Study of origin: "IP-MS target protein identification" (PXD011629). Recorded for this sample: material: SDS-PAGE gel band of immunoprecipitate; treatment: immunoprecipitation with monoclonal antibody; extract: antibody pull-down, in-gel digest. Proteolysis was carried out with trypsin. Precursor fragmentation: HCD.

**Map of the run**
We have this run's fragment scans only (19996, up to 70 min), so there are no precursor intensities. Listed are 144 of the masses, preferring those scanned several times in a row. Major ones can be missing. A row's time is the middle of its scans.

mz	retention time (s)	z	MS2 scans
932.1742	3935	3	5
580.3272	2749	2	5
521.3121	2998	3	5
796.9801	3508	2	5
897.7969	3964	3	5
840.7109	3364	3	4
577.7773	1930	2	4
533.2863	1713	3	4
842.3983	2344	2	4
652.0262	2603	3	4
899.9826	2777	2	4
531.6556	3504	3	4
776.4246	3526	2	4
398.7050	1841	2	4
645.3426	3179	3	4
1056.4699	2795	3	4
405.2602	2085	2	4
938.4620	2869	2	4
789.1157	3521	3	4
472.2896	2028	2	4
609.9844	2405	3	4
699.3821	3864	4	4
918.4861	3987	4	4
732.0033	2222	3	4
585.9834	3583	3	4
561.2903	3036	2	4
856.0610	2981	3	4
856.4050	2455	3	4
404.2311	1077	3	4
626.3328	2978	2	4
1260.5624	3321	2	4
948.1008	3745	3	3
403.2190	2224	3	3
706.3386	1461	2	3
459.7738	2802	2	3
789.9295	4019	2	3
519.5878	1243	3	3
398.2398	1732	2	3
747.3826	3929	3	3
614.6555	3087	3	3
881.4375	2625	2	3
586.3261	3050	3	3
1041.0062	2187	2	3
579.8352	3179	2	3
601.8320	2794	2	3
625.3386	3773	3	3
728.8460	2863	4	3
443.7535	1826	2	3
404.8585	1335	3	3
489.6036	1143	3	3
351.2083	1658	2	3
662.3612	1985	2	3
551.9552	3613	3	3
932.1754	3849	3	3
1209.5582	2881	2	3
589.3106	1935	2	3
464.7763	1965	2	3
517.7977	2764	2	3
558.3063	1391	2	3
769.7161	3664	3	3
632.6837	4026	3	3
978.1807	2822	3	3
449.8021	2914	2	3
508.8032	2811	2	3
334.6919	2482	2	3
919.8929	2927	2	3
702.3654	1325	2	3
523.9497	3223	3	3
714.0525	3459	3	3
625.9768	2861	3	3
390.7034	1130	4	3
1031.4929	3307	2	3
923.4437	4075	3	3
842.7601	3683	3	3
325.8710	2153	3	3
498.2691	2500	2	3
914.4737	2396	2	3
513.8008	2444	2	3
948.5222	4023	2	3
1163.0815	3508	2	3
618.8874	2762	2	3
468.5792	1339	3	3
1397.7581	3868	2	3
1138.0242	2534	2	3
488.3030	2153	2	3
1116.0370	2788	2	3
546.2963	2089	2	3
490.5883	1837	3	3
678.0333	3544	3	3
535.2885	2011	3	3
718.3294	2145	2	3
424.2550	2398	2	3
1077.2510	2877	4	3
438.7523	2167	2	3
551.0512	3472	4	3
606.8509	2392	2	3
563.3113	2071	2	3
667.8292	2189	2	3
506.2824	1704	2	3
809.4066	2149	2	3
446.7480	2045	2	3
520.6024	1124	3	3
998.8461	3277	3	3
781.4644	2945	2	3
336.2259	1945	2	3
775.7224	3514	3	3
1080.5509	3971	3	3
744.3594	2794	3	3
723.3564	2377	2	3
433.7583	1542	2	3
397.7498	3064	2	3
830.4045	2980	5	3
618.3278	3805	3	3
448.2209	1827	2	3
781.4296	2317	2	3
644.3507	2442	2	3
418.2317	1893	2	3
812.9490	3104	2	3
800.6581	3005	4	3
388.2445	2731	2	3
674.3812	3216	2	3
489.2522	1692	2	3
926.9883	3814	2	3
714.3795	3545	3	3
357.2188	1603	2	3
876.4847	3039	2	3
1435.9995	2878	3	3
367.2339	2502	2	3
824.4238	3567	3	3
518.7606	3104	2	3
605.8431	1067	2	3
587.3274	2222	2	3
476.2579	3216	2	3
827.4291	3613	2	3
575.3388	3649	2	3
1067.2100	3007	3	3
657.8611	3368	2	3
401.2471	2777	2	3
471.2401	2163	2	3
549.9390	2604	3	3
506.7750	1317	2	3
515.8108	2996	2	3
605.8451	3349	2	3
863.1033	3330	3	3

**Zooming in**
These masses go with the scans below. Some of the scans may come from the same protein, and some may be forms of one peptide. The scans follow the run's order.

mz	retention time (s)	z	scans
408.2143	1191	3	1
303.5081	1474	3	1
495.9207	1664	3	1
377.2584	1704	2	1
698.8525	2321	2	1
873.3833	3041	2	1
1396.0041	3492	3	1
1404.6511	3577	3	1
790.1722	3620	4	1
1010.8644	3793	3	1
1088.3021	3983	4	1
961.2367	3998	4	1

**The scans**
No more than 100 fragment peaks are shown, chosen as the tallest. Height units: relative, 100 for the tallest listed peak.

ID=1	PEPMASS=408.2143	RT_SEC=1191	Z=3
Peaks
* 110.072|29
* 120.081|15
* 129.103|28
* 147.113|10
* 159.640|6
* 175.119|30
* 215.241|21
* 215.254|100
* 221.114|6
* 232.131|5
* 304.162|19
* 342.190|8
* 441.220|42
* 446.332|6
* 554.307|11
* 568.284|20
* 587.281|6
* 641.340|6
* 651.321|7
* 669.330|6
Proposed peptide: GQRPETLHER
Est. probability: 99%
Other candidates: -
From: Sigma intracellular receptor 2 (TMEM97, Q5BJF2, Homo sapiens)
Matched peaks:
m/z 175.12: y1
m/z 304.16: y2
m/z 441.22: y3
m/z 221.11: y3 2+
m/z 554.31: y4
m/z 342.19: b3
m/z 568.28: b5
m/z 669.33: b6
m/z 651.32: b6-H2O
m/z 641.34: a6
m/z 110.07: immonium H

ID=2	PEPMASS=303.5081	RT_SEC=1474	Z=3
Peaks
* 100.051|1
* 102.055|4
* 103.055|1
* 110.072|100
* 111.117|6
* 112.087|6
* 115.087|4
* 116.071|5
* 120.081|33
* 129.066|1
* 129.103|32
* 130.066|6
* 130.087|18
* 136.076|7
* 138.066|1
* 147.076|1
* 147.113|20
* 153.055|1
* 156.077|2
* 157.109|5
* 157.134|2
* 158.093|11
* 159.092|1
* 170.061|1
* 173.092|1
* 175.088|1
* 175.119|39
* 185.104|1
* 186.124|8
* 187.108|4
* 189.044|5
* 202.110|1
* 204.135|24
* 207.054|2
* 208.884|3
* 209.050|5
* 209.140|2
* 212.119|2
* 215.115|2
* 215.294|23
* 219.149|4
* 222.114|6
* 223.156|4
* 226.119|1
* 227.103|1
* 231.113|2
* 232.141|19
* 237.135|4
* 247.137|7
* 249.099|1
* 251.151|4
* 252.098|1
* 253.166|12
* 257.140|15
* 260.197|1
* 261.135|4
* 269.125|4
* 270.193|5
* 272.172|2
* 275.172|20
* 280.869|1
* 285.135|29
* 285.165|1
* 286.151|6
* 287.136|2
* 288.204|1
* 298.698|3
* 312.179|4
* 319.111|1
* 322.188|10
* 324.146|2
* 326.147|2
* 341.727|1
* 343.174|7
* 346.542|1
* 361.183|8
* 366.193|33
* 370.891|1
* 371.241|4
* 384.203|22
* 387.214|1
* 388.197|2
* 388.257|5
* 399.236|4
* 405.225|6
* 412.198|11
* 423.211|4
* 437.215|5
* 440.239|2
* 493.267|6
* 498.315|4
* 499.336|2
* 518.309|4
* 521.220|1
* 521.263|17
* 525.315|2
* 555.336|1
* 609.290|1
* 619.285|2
Proposed peptide: HFVHLAGK
Est. probability: 99%
Other candidates: -
From: Glucocorticoid modulatory element-binding protein 1 (GMEB1, Q9Y692, Homo sapiens)
Matched peaks:
m/z 147.11: y1
m/z 204.14: y2
m/z 275.17: y3
m/z 388.26: y4
m/z 525.32: y5
m/z 285.14: b2
m/z 384.20: b3
m/z 521.26: b4
m/z 261.14: b4 2+
m/z 129.10: y1-H2O
m/z 130.09: y1-NH3
m/z 186.12: y2-H2O
m/z 187.11: y2-NH3
m/z 366.19: b3-H2O
m/z 257.14: a2
m/z 493.27: a4
m/z 129.07: internal AG
m/z 209.14: internal VH-CO
m/z 223.16: internal HL-CO
m/z 237.14: internal VH
m/z 251.15: internal HL
m/z 322.19: internal HLA
m/z 110.07: immonium H
m/z 120.08: immonium F

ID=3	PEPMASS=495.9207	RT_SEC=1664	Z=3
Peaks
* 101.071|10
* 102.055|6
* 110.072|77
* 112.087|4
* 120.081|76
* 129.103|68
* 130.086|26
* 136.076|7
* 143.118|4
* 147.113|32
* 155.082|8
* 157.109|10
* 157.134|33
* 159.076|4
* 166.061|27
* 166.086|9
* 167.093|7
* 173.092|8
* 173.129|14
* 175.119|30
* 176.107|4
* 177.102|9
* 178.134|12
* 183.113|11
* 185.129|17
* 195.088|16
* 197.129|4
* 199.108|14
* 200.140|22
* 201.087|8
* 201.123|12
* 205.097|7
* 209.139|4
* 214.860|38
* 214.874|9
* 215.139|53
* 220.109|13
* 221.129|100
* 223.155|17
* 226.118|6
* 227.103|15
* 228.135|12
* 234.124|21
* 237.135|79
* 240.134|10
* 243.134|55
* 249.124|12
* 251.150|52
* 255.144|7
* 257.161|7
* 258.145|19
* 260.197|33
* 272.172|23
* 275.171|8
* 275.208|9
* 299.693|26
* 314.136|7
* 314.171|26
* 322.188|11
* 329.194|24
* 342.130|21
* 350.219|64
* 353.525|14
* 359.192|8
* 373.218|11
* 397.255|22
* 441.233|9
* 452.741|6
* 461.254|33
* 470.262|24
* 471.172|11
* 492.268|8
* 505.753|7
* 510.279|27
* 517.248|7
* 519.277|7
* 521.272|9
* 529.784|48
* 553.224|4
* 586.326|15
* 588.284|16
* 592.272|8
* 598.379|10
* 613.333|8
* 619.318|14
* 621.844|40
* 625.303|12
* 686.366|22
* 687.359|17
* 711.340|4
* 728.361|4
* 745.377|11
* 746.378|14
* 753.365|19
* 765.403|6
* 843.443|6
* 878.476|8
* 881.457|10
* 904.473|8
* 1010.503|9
Proposed peptide: TFNLEKQN[+0.9840]HTPR
Est. probability: 98%
Other candidates: -
From: Non-POU domain-containing octamer-binding protein (NONO, Q15233, Homo sapiens)
Matched peaks:
m/z 175.12: y1
m/z 272.17: y2
m/z 373.22: y3
m/z 510.28: y4
m/z 625.30: y5
m/z 753.37: y6
m/z 881.46: y7
m/z 441.23: y7 2+
m/z 1010.50: y8
m/z 505.75: y8 2+
m/z 619.32: y10 2+
m/z 249.12: b2
m/z 157.11: y1-H2O
m/z 255.14: y2-NH3
m/z 492.27: y4-H2O
m/z 843.44: b7-H2O
m/z 221.13: a2
m/z 101.07: immonium Q
m/z 102.06: immonium E
m/z 110.07: immonium H
m/z 112.09: immonium R-NH3
m/z 120.08: immonium F

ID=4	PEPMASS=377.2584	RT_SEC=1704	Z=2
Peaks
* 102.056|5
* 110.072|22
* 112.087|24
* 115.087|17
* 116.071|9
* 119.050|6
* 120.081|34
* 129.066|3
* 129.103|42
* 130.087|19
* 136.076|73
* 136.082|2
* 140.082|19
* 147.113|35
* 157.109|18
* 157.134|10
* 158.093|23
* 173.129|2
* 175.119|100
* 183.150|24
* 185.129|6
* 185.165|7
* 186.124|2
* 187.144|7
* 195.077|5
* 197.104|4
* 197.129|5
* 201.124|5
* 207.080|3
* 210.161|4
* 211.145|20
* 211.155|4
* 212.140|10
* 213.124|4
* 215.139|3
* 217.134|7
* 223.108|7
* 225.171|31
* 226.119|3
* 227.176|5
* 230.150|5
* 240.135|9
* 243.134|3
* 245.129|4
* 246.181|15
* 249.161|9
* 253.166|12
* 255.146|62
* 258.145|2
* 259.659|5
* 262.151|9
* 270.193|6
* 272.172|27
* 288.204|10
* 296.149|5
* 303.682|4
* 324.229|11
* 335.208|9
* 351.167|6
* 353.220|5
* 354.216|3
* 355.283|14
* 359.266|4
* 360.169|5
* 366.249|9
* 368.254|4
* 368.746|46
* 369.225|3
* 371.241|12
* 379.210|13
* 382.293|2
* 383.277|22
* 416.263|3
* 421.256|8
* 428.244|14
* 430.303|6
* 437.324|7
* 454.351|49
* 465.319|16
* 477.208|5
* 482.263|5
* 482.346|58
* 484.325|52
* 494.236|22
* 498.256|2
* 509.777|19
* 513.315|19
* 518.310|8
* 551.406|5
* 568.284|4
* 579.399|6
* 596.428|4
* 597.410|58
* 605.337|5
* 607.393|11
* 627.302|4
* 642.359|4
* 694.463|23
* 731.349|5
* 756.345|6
Proposed peptide: no confident match

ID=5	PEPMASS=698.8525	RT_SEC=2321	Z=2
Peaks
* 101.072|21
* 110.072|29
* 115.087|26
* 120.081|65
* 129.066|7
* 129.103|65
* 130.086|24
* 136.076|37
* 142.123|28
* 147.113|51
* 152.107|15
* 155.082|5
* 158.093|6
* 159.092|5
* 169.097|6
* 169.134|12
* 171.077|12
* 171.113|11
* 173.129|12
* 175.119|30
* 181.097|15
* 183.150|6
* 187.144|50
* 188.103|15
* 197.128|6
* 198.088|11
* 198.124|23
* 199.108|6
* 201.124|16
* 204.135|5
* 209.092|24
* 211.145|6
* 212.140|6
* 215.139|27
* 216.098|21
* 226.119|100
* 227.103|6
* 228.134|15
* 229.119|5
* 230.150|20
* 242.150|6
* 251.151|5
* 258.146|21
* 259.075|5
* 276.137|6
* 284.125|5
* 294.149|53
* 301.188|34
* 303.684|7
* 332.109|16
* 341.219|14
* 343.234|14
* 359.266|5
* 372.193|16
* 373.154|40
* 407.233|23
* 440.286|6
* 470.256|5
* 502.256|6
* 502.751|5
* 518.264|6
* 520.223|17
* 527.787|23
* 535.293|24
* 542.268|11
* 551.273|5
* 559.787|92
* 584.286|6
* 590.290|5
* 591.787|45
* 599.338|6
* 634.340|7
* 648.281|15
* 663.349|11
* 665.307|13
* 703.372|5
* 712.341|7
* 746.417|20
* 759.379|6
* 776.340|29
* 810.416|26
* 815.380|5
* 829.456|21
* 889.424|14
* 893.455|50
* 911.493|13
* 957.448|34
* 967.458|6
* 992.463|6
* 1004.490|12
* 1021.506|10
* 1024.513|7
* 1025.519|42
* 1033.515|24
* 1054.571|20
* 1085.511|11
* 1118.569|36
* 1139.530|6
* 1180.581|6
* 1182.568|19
Proposed peptide: LTPQM[+15.9949]FQQLM[+15.9949]K
Est. probability: 99%
Other candidates: -
From: Eukaryotic translation initiation factor 4 gamma 1 (EIF4G1, Q04637, Homo sapiens)
Matched peaks:
m/z 147.11: y1
m/z 294.15: y2
m/z 407.23: y3
m/z 535.29: y4
m/z 663.35: y5
m/z 810.42: y6
m/z 957.45: y7
m/z 1085.51: y8
m/z 1182.57: y9
m/z 591.79: y9 2+
m/z 215.14: b2
m/z 129.10: y1-H2O
m/z 130.09: y1-NH3
m/z 230.15: y2-CH4SO
m/z 276.14: y2-H2O
m/z 343.23: y3-CH4SO
m/z 518.26: y4-NH3
m/z 746.42: y6-CH4SO
m/z 893.46: y7-CH4SO
m/z 1118.57: y9-CH4SO
m/z 559.79: y9-CH4SO 2+
m/z 197.13: b2-H2O
m/z 187.14: a2
m/z 373.15: internal PQM[+15.9949]
m/z 520.22: internal PQM[+15.9949]F
m/z 648.28: internal PQM[+15.9949]FQ
m/z 776.34: internal PQM[+15.9949]FQQ
m/z 101.07: immonium Q
m/z 120.08: immonium F

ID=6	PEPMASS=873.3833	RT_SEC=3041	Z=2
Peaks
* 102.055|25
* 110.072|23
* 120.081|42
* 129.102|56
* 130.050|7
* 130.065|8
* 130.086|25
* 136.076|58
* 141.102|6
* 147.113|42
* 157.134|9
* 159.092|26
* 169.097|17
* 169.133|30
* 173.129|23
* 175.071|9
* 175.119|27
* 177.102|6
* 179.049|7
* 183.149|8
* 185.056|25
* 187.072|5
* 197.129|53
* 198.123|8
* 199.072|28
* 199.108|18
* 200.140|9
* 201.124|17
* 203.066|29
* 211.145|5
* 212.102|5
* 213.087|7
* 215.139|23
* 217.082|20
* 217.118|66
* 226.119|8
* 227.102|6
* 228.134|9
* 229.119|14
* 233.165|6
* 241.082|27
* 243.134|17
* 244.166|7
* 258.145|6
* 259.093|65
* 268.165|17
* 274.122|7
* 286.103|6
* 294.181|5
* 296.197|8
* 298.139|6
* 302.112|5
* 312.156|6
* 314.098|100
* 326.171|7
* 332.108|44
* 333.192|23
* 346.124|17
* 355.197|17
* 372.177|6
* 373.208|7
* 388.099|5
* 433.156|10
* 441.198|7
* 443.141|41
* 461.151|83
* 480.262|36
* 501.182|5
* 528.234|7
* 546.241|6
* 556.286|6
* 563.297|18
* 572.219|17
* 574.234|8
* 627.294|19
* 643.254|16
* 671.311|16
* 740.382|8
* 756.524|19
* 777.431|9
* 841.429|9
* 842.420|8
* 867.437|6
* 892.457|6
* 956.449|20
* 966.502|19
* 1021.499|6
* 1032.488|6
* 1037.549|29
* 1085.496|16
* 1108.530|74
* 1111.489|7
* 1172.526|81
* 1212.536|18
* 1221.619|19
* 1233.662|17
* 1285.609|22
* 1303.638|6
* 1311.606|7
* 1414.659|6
Proposed peptide: DSEEISEDTLM[+15.9949]FWK
Est. probability: 99%
Other candidates: -
From: Glucocorticoid modulatory element-binding protein 1 (GMEB1, Q9Y692, Homo sapiens)
Matched peaks:
m/z 147.11: y1
m/z 333.19: y2
m/z 480.26: y3
m/z 627.29: y4
m/z 740.38: y5
m/z 841.43: y6
m/z 956.45: y7
m/z 1085.50: y8
m/z 1172.53: y9
m/z 1285.61: y10
m/z 1414.66: y11
m/z 203.07: b2
m/z 332.11: b3
m/z 461.15: b4
m/z 574.23: b5
m/z 129.10: y1-H2O
m/z 130.09: y1-NH3
m/z 563.30: y4-CH4SO
m/z 777.43: y6-CH4SO
m/z 892.46: y7-CH4SO
m/z 1021.50: y8-CH4SO
m/z 1108.53: y9-CH4SO
m/z 1221.62: y10-CH4SO
m/z 185.06: b2-H2O
m/z 314.10: b3-H2O
m/z 443.14: b4-H2O
m/z 643.25: b6-H2O
m/z 175.07: a2
m/z 433.16: a4
m/z 546.24: a5
m/z 346.12: internal SEE
m/z 372.18: internal EEI
m/z 102.06: immonium E
m/z 120.08: immonium F
m/z 159.09: immonium W

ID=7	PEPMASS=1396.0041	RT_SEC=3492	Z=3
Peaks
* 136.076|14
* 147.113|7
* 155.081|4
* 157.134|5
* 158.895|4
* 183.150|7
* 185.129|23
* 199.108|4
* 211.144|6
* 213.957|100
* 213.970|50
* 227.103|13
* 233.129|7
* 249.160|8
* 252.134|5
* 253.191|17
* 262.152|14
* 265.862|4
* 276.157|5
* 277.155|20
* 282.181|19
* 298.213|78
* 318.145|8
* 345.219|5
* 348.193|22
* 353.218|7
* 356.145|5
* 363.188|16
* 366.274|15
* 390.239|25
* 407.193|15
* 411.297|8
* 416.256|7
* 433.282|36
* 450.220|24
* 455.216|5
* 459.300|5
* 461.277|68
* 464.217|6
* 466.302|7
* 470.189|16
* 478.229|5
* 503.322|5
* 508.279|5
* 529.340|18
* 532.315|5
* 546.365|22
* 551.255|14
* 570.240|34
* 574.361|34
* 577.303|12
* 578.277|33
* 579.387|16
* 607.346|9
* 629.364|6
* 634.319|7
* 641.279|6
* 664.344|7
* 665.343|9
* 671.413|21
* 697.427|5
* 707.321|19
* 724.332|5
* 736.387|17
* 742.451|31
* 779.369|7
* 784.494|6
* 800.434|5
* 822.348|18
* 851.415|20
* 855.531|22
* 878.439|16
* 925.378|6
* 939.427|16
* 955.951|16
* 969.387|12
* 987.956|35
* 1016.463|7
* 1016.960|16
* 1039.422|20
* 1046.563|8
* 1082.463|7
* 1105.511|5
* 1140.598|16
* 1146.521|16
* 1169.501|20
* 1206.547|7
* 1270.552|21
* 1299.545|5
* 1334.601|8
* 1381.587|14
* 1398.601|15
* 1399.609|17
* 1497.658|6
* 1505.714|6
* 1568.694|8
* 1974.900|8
Proposed peptide: ALLYLPIAPEVEDPEENPYGPPPDAVQTSLM[+15.9949]DEGASSEK via the M+1 peak
Est. probability: 98%
Other candidates: -
From: Retinoblastoma-binding protein 5 (RBBP5, Q15291, Homo sapiens)
Matched peaks:
m/z 147.11: y1
m/z 276.16: y2
m/z 363.19: y3
m/z 450.22: y4
m/z 578.28: y6
m/z 707.32: y7
m/z 822.35: y8
m/z 969.39: y9
m/z 1082.46: y10
m/z 1169.50: y11
m/z 1270.55: y12
m/z 1398.60: y13
m/z 939.43: y18 2+
m/z 1974.90: y19
m/z 987.96: y19 2+
m/z 1016.46: y20 2+
m/z 1146.52: y22 2+
m/z 185.13: b2
m/z 298.21: b3
m/z 461.28: b4
m/z 574.36: b5
m/z 671.41: b6
m/z 784.49: b7
m/z 855.53: b8
m/z 1206.55: y12-CH4SO
m/z 1334.60: y13-CH4SO
m/z 1381.59: y13-NH3
m/z 955.95: y19-CH4SO 2+
m/z 157.13: a2
m/z 433.28: a4
m/z 546.37: a5
m/z 252.13: internal GPP
m/z 282.18: internal PIA
m/z 318.15: internal PYG
m/z 356.15: internal PEE
m/z 390.24: internal LLY
m/z 407.19: internal PPPD
m/z 455.22: internal PEVE
m/z 470.19: internal PEEN
m/z 478.23: internal PPPDA
m/z 503.32: internal LLYL
m/z 508.28: internal PIAPE
m/z 570.24: internal PEVED
m/z 577.30: internal PPPDAV
m/z 607.35: internal PIAPEV
m/z 136.08: immonium Y
m/z 1016.96: y20 2+ iso1
m/z 1399.61: y13 iso1

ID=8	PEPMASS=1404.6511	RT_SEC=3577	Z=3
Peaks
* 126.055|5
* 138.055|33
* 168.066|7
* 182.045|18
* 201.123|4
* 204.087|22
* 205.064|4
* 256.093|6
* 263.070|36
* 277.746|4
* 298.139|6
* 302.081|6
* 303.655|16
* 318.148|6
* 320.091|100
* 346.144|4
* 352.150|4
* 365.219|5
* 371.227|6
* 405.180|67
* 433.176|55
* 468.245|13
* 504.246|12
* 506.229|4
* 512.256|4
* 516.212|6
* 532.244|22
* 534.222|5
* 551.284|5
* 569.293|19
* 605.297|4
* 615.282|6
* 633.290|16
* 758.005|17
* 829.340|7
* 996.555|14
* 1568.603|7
Proposed peptide: DM[+15.9949]GLVTPEAASLGTVIKPLVEYDDISSDSDTFSDDM[+15.9949]AFK
Est. probability: 60%
Other candidates: -
From: Cyclin-dependent kinase 12 (CDK12, Q9NYV4, Homo sapiens), if the peptide is right
Matched peaks:
m/z 365.22: y3
m/z 512.26: y4
m/z 829.34: y7
m/z 1568.60: y14
m/z 263.07: b2
m/z 320.09: b3
m/z 433.18: b4
m/z 532.24: b5
m/z 633.29: b6
m/z 256.09: b3-CH4SO
m/z 302.08: b3-H2O
m/z 468.25: b5-CH4SO
m/z 569.29: b6-CH4SO
m/z 615.28: b6-H2O
m/z 405.18: a4
m/z 504.25: a5
m/z 605.30: a6
m/z 201.12: internal VT
m/z 205.06: internal M[+15.9949]G
m/z 298.14: internal PEA
m/z 318.15: internal M[+15.9949]GL
m/z 371.23: internal GLVT

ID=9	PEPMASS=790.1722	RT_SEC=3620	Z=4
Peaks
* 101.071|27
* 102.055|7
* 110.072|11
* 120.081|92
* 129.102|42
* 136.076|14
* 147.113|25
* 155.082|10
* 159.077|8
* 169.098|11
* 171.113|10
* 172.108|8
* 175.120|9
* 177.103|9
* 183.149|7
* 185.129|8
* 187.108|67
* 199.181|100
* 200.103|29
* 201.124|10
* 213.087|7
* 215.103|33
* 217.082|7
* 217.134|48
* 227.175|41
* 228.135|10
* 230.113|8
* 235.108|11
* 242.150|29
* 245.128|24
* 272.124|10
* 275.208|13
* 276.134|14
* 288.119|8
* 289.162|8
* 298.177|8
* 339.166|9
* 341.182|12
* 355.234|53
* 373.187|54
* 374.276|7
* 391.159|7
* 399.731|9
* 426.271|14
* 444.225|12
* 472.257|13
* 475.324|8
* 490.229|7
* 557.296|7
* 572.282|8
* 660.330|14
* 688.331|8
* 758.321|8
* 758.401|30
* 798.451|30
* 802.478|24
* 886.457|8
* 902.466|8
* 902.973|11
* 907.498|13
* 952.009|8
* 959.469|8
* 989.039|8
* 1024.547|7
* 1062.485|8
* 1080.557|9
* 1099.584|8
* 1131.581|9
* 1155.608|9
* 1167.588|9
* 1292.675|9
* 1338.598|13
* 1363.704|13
Proposed peptide: LIQAPFQVTDAAVLNNVAHTFGLM[+15.9949]DTVKK
Est. probability: 99%
Other candidates: -
From: Glucocorticoid modulatory element-binding protein 1 (GMEB1, Q9Y692, Homo sapiens)
Matched peaks:
m/z 147.11: y1
m/z 275.21: y2
m/z 374.28: y3
m/z 475.32: y4
m/z 907.50: y8
m/z 1155.61: y10
m/z 1292.68: y11
m/z 1363.70: y12
m/z 902.47: y16 2+
m/z 952.01: y17 2+
m/z 1080.56: y20 2+
m/z 227.18: b2
m/z 355.23: b3
m/z 426.27: b4
m/z 798.45: b7
m/z 129.10: y1-H2O
m/z 199.18: a2
m/z 242.15: internal AAV
m/z 288.12: internal TDA
m/z 373.19: internal PFQ
m/z 444.23: internal QAPF
m/z 472.26: internal PFQV
m/z 688.33: internal PFQVTD
m/z 101.07: immonium Q
m/z 110.07: immonium H
m/z 120.08: immonium F
m/z 902.97: y16 2+ iso1

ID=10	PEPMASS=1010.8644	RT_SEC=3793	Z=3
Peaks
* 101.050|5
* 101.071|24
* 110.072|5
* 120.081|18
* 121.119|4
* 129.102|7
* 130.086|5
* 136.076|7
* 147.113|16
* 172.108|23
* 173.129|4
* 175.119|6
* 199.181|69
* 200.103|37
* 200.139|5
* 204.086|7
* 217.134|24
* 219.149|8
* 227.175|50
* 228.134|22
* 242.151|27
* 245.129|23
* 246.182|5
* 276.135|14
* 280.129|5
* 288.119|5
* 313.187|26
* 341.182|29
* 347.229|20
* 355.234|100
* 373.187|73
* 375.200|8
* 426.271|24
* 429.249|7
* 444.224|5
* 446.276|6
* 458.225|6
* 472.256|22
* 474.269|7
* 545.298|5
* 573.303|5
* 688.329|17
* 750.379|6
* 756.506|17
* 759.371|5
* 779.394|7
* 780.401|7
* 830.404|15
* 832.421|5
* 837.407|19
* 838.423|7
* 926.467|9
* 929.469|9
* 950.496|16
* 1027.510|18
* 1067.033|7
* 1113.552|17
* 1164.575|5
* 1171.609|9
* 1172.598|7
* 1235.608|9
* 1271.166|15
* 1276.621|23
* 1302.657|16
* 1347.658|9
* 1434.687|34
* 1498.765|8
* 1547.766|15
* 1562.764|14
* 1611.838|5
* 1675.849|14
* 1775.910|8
Proposed peptide: LIQAPFQVTDAAVLNNVAHTFGLM[+15.9949]DTVK via the M+1 peak
Est. probability: 99%
Other candidates: -
From: Glucocorticoid modulatory element-binding protein 1 (GMEB1, Q9Y692, Homo sapiens)
Matched peaks:
m/z 147.11: y1
m/z 246.18: y2
m/z 347.23: y3
m/z 779.39: y7
m/z 926.47: y8
m/z 1027.51: y9
m/z 1164.58: y10
m/z 1235.61: y11
m/z 1562.76: y14
m/z 1675.85: y15
m/z 838.42: y15 2+
m/z 1067.03: y20 2+
m/z 1302.66: y24 2+
m/z 227.18: b2
m/z 355.23: b3
m/z 426.27: b4
m/z 129.10: y1-H2O
m/z 130.09: y1-NH3
m/z 1171.61: y11-CH4SO
m/z 1498.77: y14-CH4SO
m/z 1611.84: y15-CH4SO
m/z 199.18: a2
m/z 242.15: internal AAV
m/z 288.12: internal TDA
m/z 313.19: internal IQA
m/z 373.19: internal PFQ
m/z 375.20: internal FQV
m/z 444.22: internal QAPF
m/z 472.26: internal PFQV
m/z 573.30: internal PFQVT
m/z 688.33: internal PFQVTD
m/z 101.07: immonium Q
m/z 110.07: immonium H
m/z 120.08: immonium F
m/z 780.40: y7 iso1

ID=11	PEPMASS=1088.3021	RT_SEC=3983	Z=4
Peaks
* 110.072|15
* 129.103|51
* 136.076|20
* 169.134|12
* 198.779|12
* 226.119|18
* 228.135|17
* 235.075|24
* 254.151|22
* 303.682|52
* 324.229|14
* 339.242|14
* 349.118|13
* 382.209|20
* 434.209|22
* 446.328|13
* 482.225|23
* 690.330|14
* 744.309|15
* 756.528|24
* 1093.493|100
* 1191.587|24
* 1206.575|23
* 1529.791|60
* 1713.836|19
Proposed peptide: VPGINPSFVFLQLYHSPFFGDESNKPILLPNESQSFER
Est. probability: 60%
Other candidates: -
From: Tuberin (TSC2, P49815, Homo sapiens), if the peptide is right
Matched peaks:
m/z 226.12: y3 2+
m/z 1093.49: y9
m/z 1206.58: y10
m/z 1529.79: y13
m/z 254.15: b3
m/z 434.21: y3-NH3
m/z 169.13: a2
m/z 228.14: internal IN
m/z 324.23: internal PIL
m/z 339.24: internal KPI
m/z 382.21: internal PGIN
m/z 110.07: immonium H
m/z 136.08: immonium Y

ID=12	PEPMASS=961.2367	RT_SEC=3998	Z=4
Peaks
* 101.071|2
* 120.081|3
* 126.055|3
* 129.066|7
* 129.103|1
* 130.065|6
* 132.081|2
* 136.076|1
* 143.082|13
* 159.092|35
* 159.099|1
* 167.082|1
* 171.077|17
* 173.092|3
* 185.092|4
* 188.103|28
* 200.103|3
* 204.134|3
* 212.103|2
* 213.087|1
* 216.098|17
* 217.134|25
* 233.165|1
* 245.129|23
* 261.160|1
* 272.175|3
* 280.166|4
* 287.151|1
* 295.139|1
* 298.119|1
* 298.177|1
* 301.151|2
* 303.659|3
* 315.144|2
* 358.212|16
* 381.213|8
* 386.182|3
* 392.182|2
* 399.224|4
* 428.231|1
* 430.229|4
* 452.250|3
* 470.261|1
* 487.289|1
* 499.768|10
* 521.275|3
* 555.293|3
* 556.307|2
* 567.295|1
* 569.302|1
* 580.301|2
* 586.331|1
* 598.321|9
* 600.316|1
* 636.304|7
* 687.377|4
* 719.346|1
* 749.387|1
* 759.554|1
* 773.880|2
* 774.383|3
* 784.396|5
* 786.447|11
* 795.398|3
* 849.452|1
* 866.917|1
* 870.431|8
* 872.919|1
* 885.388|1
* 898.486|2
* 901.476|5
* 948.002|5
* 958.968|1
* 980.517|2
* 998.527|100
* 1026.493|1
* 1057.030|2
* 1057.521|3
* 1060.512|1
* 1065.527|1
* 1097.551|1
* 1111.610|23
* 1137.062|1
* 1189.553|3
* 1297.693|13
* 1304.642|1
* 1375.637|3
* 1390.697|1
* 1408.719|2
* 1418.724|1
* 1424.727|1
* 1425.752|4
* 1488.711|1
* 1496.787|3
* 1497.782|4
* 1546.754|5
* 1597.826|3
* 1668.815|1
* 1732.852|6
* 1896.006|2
Proposed peptide: NTPFLYDLVM[+15.9949]THALEWPSLTAQWLPDVTRPEGK
Est. probability: 90%
Other candidates: -
From: Histone-binding protein RBBP4 (RBBP4, Q09028, Homo sapiens)
Matched peaks:
m/z 204.13: y2
m/z 430.23: y4
m/z 586.33: y5
m/z 687.38: y6
m/z 786.45: y7
m/z 901.48: y8
m/z 998.53: y9
m/z 499.77: y9 2+
m/z 1111.61: y10
m/z 556.31: y10 2+
m/z 1297.69: y11
m/z 1425.75: y12
m/z 1496.79: y13
m/z 1597.83: y14
m/z 948.00: y17 2+
m/z 216.10: b2
m/z 129.10: y1-H2O
m/z 569.30: y5-NH3
m/z 980.52: y9-H2O
m/z 1408.72: y12-NH3
m/z 295.14: b3-H2O
m/z 555.29: b5-H2O
m/z 719.35: b6-NH3
m/z 872.92: b15-NH3 2+
m/z 188.10: a2
m/z 167.08: internal PS-H2O
m/z 173.09: internal TA
m/z 185.09: internal PS
m/z 200.10: internal AQ
m/z 213.09: internal PD
m/z 217.13: internal PF-CO
m/z 233.17: internal FL-CO
m/z 245.13: internal PF
m/z 261.16: internal FL
m/z 280.17: internal PSL-H2O
m/z 287.15: internal QW-CO
m/z 298.18: internal PSL
m/z 301.15: internal TAQ
m/z 315.14: internal QW
m/z 358.21: internal PFL
m/z 386.18: internal AQW
m/z 392.18: internal LYD
m/z 399.22: internal PSLT
m/z 428.23: internal QWL
m/z 470.26: internal PSLTA
m/z 521.28: internal PFLY
m/z 598.32: internal PSLTAQ
m/z 636.30: internal PFLYD
m/z 749.39: internal PFLYDL
m/z 101.07: immonium Q
m/z 120.08: immonium F
m/z 136.08: immonium Y
m/z 159.09: immonium W
m/z 1497.78: y13 iso1

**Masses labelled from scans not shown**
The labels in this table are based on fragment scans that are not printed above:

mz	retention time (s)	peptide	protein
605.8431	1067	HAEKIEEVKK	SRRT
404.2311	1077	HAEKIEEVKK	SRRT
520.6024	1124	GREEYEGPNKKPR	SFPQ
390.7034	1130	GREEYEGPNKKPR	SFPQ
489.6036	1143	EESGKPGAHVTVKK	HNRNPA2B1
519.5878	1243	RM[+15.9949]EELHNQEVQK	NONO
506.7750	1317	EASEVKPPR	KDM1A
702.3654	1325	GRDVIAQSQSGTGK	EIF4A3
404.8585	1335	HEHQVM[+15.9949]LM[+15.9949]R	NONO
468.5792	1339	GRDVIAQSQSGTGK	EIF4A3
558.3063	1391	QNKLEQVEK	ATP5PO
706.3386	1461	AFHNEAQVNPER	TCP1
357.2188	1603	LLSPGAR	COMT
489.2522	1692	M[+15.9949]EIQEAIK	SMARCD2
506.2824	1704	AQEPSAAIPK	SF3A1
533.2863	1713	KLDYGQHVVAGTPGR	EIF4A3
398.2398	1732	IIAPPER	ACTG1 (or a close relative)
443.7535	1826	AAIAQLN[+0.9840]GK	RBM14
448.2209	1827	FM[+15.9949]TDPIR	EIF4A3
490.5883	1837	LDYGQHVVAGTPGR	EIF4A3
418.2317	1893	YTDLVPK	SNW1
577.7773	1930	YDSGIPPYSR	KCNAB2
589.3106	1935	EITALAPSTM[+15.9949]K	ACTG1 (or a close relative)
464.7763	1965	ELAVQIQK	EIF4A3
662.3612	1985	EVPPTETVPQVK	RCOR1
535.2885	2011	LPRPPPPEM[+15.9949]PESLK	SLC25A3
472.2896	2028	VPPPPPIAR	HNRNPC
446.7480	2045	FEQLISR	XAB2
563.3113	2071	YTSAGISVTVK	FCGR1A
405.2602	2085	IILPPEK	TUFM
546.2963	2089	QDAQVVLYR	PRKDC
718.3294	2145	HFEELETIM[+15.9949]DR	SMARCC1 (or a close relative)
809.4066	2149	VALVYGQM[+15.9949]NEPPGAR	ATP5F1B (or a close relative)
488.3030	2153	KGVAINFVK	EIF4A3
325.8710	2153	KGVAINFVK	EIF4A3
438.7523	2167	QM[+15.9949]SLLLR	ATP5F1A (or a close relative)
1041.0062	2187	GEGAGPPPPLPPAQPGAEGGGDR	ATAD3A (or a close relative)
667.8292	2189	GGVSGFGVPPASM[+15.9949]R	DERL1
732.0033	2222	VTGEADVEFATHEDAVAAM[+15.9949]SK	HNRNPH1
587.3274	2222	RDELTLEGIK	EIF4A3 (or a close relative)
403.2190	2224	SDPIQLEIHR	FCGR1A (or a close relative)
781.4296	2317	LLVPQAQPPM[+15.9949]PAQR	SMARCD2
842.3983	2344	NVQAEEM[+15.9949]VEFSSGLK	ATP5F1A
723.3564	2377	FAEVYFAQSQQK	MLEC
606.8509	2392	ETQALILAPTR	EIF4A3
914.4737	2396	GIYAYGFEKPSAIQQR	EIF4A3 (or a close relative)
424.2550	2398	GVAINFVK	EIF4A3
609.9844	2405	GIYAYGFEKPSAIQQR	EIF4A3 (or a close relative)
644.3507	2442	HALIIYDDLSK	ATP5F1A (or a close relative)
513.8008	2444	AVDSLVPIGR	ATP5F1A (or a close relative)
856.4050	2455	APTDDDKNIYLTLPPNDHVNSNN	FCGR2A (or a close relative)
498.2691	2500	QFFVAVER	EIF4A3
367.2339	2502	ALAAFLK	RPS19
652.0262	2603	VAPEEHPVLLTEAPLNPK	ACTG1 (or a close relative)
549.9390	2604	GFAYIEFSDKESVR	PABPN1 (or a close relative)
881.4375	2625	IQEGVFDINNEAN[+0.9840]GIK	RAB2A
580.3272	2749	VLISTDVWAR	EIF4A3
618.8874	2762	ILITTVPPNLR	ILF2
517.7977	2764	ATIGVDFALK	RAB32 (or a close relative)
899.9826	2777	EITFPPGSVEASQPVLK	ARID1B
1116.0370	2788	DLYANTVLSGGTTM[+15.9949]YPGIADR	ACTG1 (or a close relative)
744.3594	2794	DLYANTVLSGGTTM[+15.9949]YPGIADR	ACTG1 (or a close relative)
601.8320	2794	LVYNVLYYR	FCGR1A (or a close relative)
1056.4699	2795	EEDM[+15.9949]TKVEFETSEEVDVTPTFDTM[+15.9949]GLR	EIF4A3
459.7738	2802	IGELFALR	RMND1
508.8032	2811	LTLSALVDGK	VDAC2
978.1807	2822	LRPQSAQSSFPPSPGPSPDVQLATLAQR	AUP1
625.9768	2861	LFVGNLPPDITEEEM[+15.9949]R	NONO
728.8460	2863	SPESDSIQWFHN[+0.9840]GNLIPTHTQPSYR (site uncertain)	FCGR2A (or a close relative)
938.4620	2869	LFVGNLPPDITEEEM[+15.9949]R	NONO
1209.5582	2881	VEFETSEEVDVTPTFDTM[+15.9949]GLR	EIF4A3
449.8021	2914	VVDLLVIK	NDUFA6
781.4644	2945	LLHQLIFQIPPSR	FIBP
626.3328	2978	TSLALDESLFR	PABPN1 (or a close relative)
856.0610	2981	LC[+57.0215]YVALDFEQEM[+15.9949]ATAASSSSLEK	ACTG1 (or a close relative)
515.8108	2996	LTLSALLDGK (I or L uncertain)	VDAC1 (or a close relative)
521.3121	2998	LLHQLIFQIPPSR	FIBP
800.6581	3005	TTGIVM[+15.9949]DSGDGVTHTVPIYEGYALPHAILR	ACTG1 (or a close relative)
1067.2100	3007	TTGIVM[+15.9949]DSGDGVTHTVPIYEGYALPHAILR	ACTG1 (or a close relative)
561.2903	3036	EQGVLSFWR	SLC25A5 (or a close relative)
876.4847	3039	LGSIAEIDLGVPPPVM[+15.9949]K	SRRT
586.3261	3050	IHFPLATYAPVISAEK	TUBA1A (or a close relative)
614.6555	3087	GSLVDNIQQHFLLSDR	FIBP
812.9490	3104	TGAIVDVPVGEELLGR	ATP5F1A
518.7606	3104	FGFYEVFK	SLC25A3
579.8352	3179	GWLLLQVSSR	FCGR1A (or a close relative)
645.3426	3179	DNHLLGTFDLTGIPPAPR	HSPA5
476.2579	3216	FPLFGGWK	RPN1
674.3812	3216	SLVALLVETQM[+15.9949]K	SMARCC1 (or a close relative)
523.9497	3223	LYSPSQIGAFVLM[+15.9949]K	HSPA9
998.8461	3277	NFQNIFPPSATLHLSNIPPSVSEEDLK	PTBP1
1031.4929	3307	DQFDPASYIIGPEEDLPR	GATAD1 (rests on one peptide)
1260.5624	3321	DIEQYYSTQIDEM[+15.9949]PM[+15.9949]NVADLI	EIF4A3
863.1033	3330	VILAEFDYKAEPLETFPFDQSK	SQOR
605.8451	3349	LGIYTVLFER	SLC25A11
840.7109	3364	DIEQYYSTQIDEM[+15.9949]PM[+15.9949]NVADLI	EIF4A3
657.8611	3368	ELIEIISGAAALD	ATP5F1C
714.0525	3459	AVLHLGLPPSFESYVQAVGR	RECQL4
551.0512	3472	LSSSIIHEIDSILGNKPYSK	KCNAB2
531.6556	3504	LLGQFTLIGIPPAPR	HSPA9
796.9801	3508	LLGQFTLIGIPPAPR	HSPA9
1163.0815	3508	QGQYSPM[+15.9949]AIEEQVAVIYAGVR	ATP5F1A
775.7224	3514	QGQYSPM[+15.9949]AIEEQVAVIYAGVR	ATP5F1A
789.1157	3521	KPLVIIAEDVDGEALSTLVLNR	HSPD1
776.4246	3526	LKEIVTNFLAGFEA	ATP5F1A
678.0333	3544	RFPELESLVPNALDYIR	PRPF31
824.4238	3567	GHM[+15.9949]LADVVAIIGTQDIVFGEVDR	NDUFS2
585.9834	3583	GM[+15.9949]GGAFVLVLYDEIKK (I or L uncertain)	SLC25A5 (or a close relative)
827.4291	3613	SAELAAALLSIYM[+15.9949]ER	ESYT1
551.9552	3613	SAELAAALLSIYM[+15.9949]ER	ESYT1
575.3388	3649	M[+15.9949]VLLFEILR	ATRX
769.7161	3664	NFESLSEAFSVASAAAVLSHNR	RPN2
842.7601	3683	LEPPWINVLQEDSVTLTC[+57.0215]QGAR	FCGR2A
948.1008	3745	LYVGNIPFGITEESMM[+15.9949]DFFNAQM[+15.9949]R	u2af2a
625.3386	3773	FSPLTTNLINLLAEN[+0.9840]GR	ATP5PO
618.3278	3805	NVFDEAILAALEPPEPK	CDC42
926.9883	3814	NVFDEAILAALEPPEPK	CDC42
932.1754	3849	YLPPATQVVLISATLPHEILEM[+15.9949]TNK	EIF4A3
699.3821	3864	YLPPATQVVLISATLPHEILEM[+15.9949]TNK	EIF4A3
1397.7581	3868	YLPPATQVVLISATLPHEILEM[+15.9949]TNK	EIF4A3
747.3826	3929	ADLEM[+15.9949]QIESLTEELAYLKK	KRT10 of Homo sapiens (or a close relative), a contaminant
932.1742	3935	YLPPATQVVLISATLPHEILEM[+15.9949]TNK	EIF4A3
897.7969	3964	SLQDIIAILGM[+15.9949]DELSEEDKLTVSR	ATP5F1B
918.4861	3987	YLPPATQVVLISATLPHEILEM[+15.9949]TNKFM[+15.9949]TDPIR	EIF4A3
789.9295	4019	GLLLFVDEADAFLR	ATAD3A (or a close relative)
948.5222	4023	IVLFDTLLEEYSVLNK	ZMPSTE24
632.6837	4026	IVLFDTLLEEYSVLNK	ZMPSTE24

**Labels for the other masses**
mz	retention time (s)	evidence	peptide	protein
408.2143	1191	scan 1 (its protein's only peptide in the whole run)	GQRPETLHER	TMEM97 (rests on one peptide)
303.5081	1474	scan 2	HFVHLAGK	GMEB1
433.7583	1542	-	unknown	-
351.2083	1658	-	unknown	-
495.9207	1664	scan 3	TFNLEKQN[+0.9840]HTPR	NONO
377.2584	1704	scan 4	unknown	-
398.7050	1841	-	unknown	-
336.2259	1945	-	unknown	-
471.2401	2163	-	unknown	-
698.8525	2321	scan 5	LTPQM[+15.9949]FQQLM[+15.9949]K	EIF4G1
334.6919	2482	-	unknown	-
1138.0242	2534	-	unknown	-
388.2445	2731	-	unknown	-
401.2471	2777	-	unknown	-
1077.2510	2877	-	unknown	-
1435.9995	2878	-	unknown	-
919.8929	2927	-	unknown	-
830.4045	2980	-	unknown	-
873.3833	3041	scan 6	DSEEISEDTLM[+15.9949]FWK	GMEB1
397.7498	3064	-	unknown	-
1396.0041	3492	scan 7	ALLYLPIAPEVEDPEENPYGPPPDAVQTSLM[+15.9949]DEGASSEK via the M+1 peak	RBBP5
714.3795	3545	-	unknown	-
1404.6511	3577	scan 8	DM[+15.9949]GLVTPEAASLGTVIKPLVEYDDISSDSDTFSDDM[+15.9949]AFK (uncertain)	CDK12, if the peptide is right
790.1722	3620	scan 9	LIQAPFQVTDAAVLNNVAHTFGLM[+15.9949]DTVKK	GMEB1
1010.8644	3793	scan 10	LIQAPFQVTDAAVLNNVAHTFGLM[+15.9949]DTVK via the M+1 peak	GMEB1
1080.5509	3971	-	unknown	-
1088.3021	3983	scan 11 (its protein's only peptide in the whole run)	VPGINPSFVFLQLYHSPFFGDESNKPILLPNESQSFER (uncertain)	TSC2, if the peptide is right (rests on one peptide)
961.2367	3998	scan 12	NTPFLYDLVM[+15.9949]THALEWPSLTAQWLPDVTRPEGK	RBBP4
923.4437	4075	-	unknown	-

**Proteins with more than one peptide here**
- Scans 2, 6, 9 and 10: 4 peptides of Glucocorticoid modulatory element-binding protein 1 (GMEB1, Q9Y692, Homo sapiens). These scans cover residues 132-139, 248-261 and 291-319 of its 573 residues.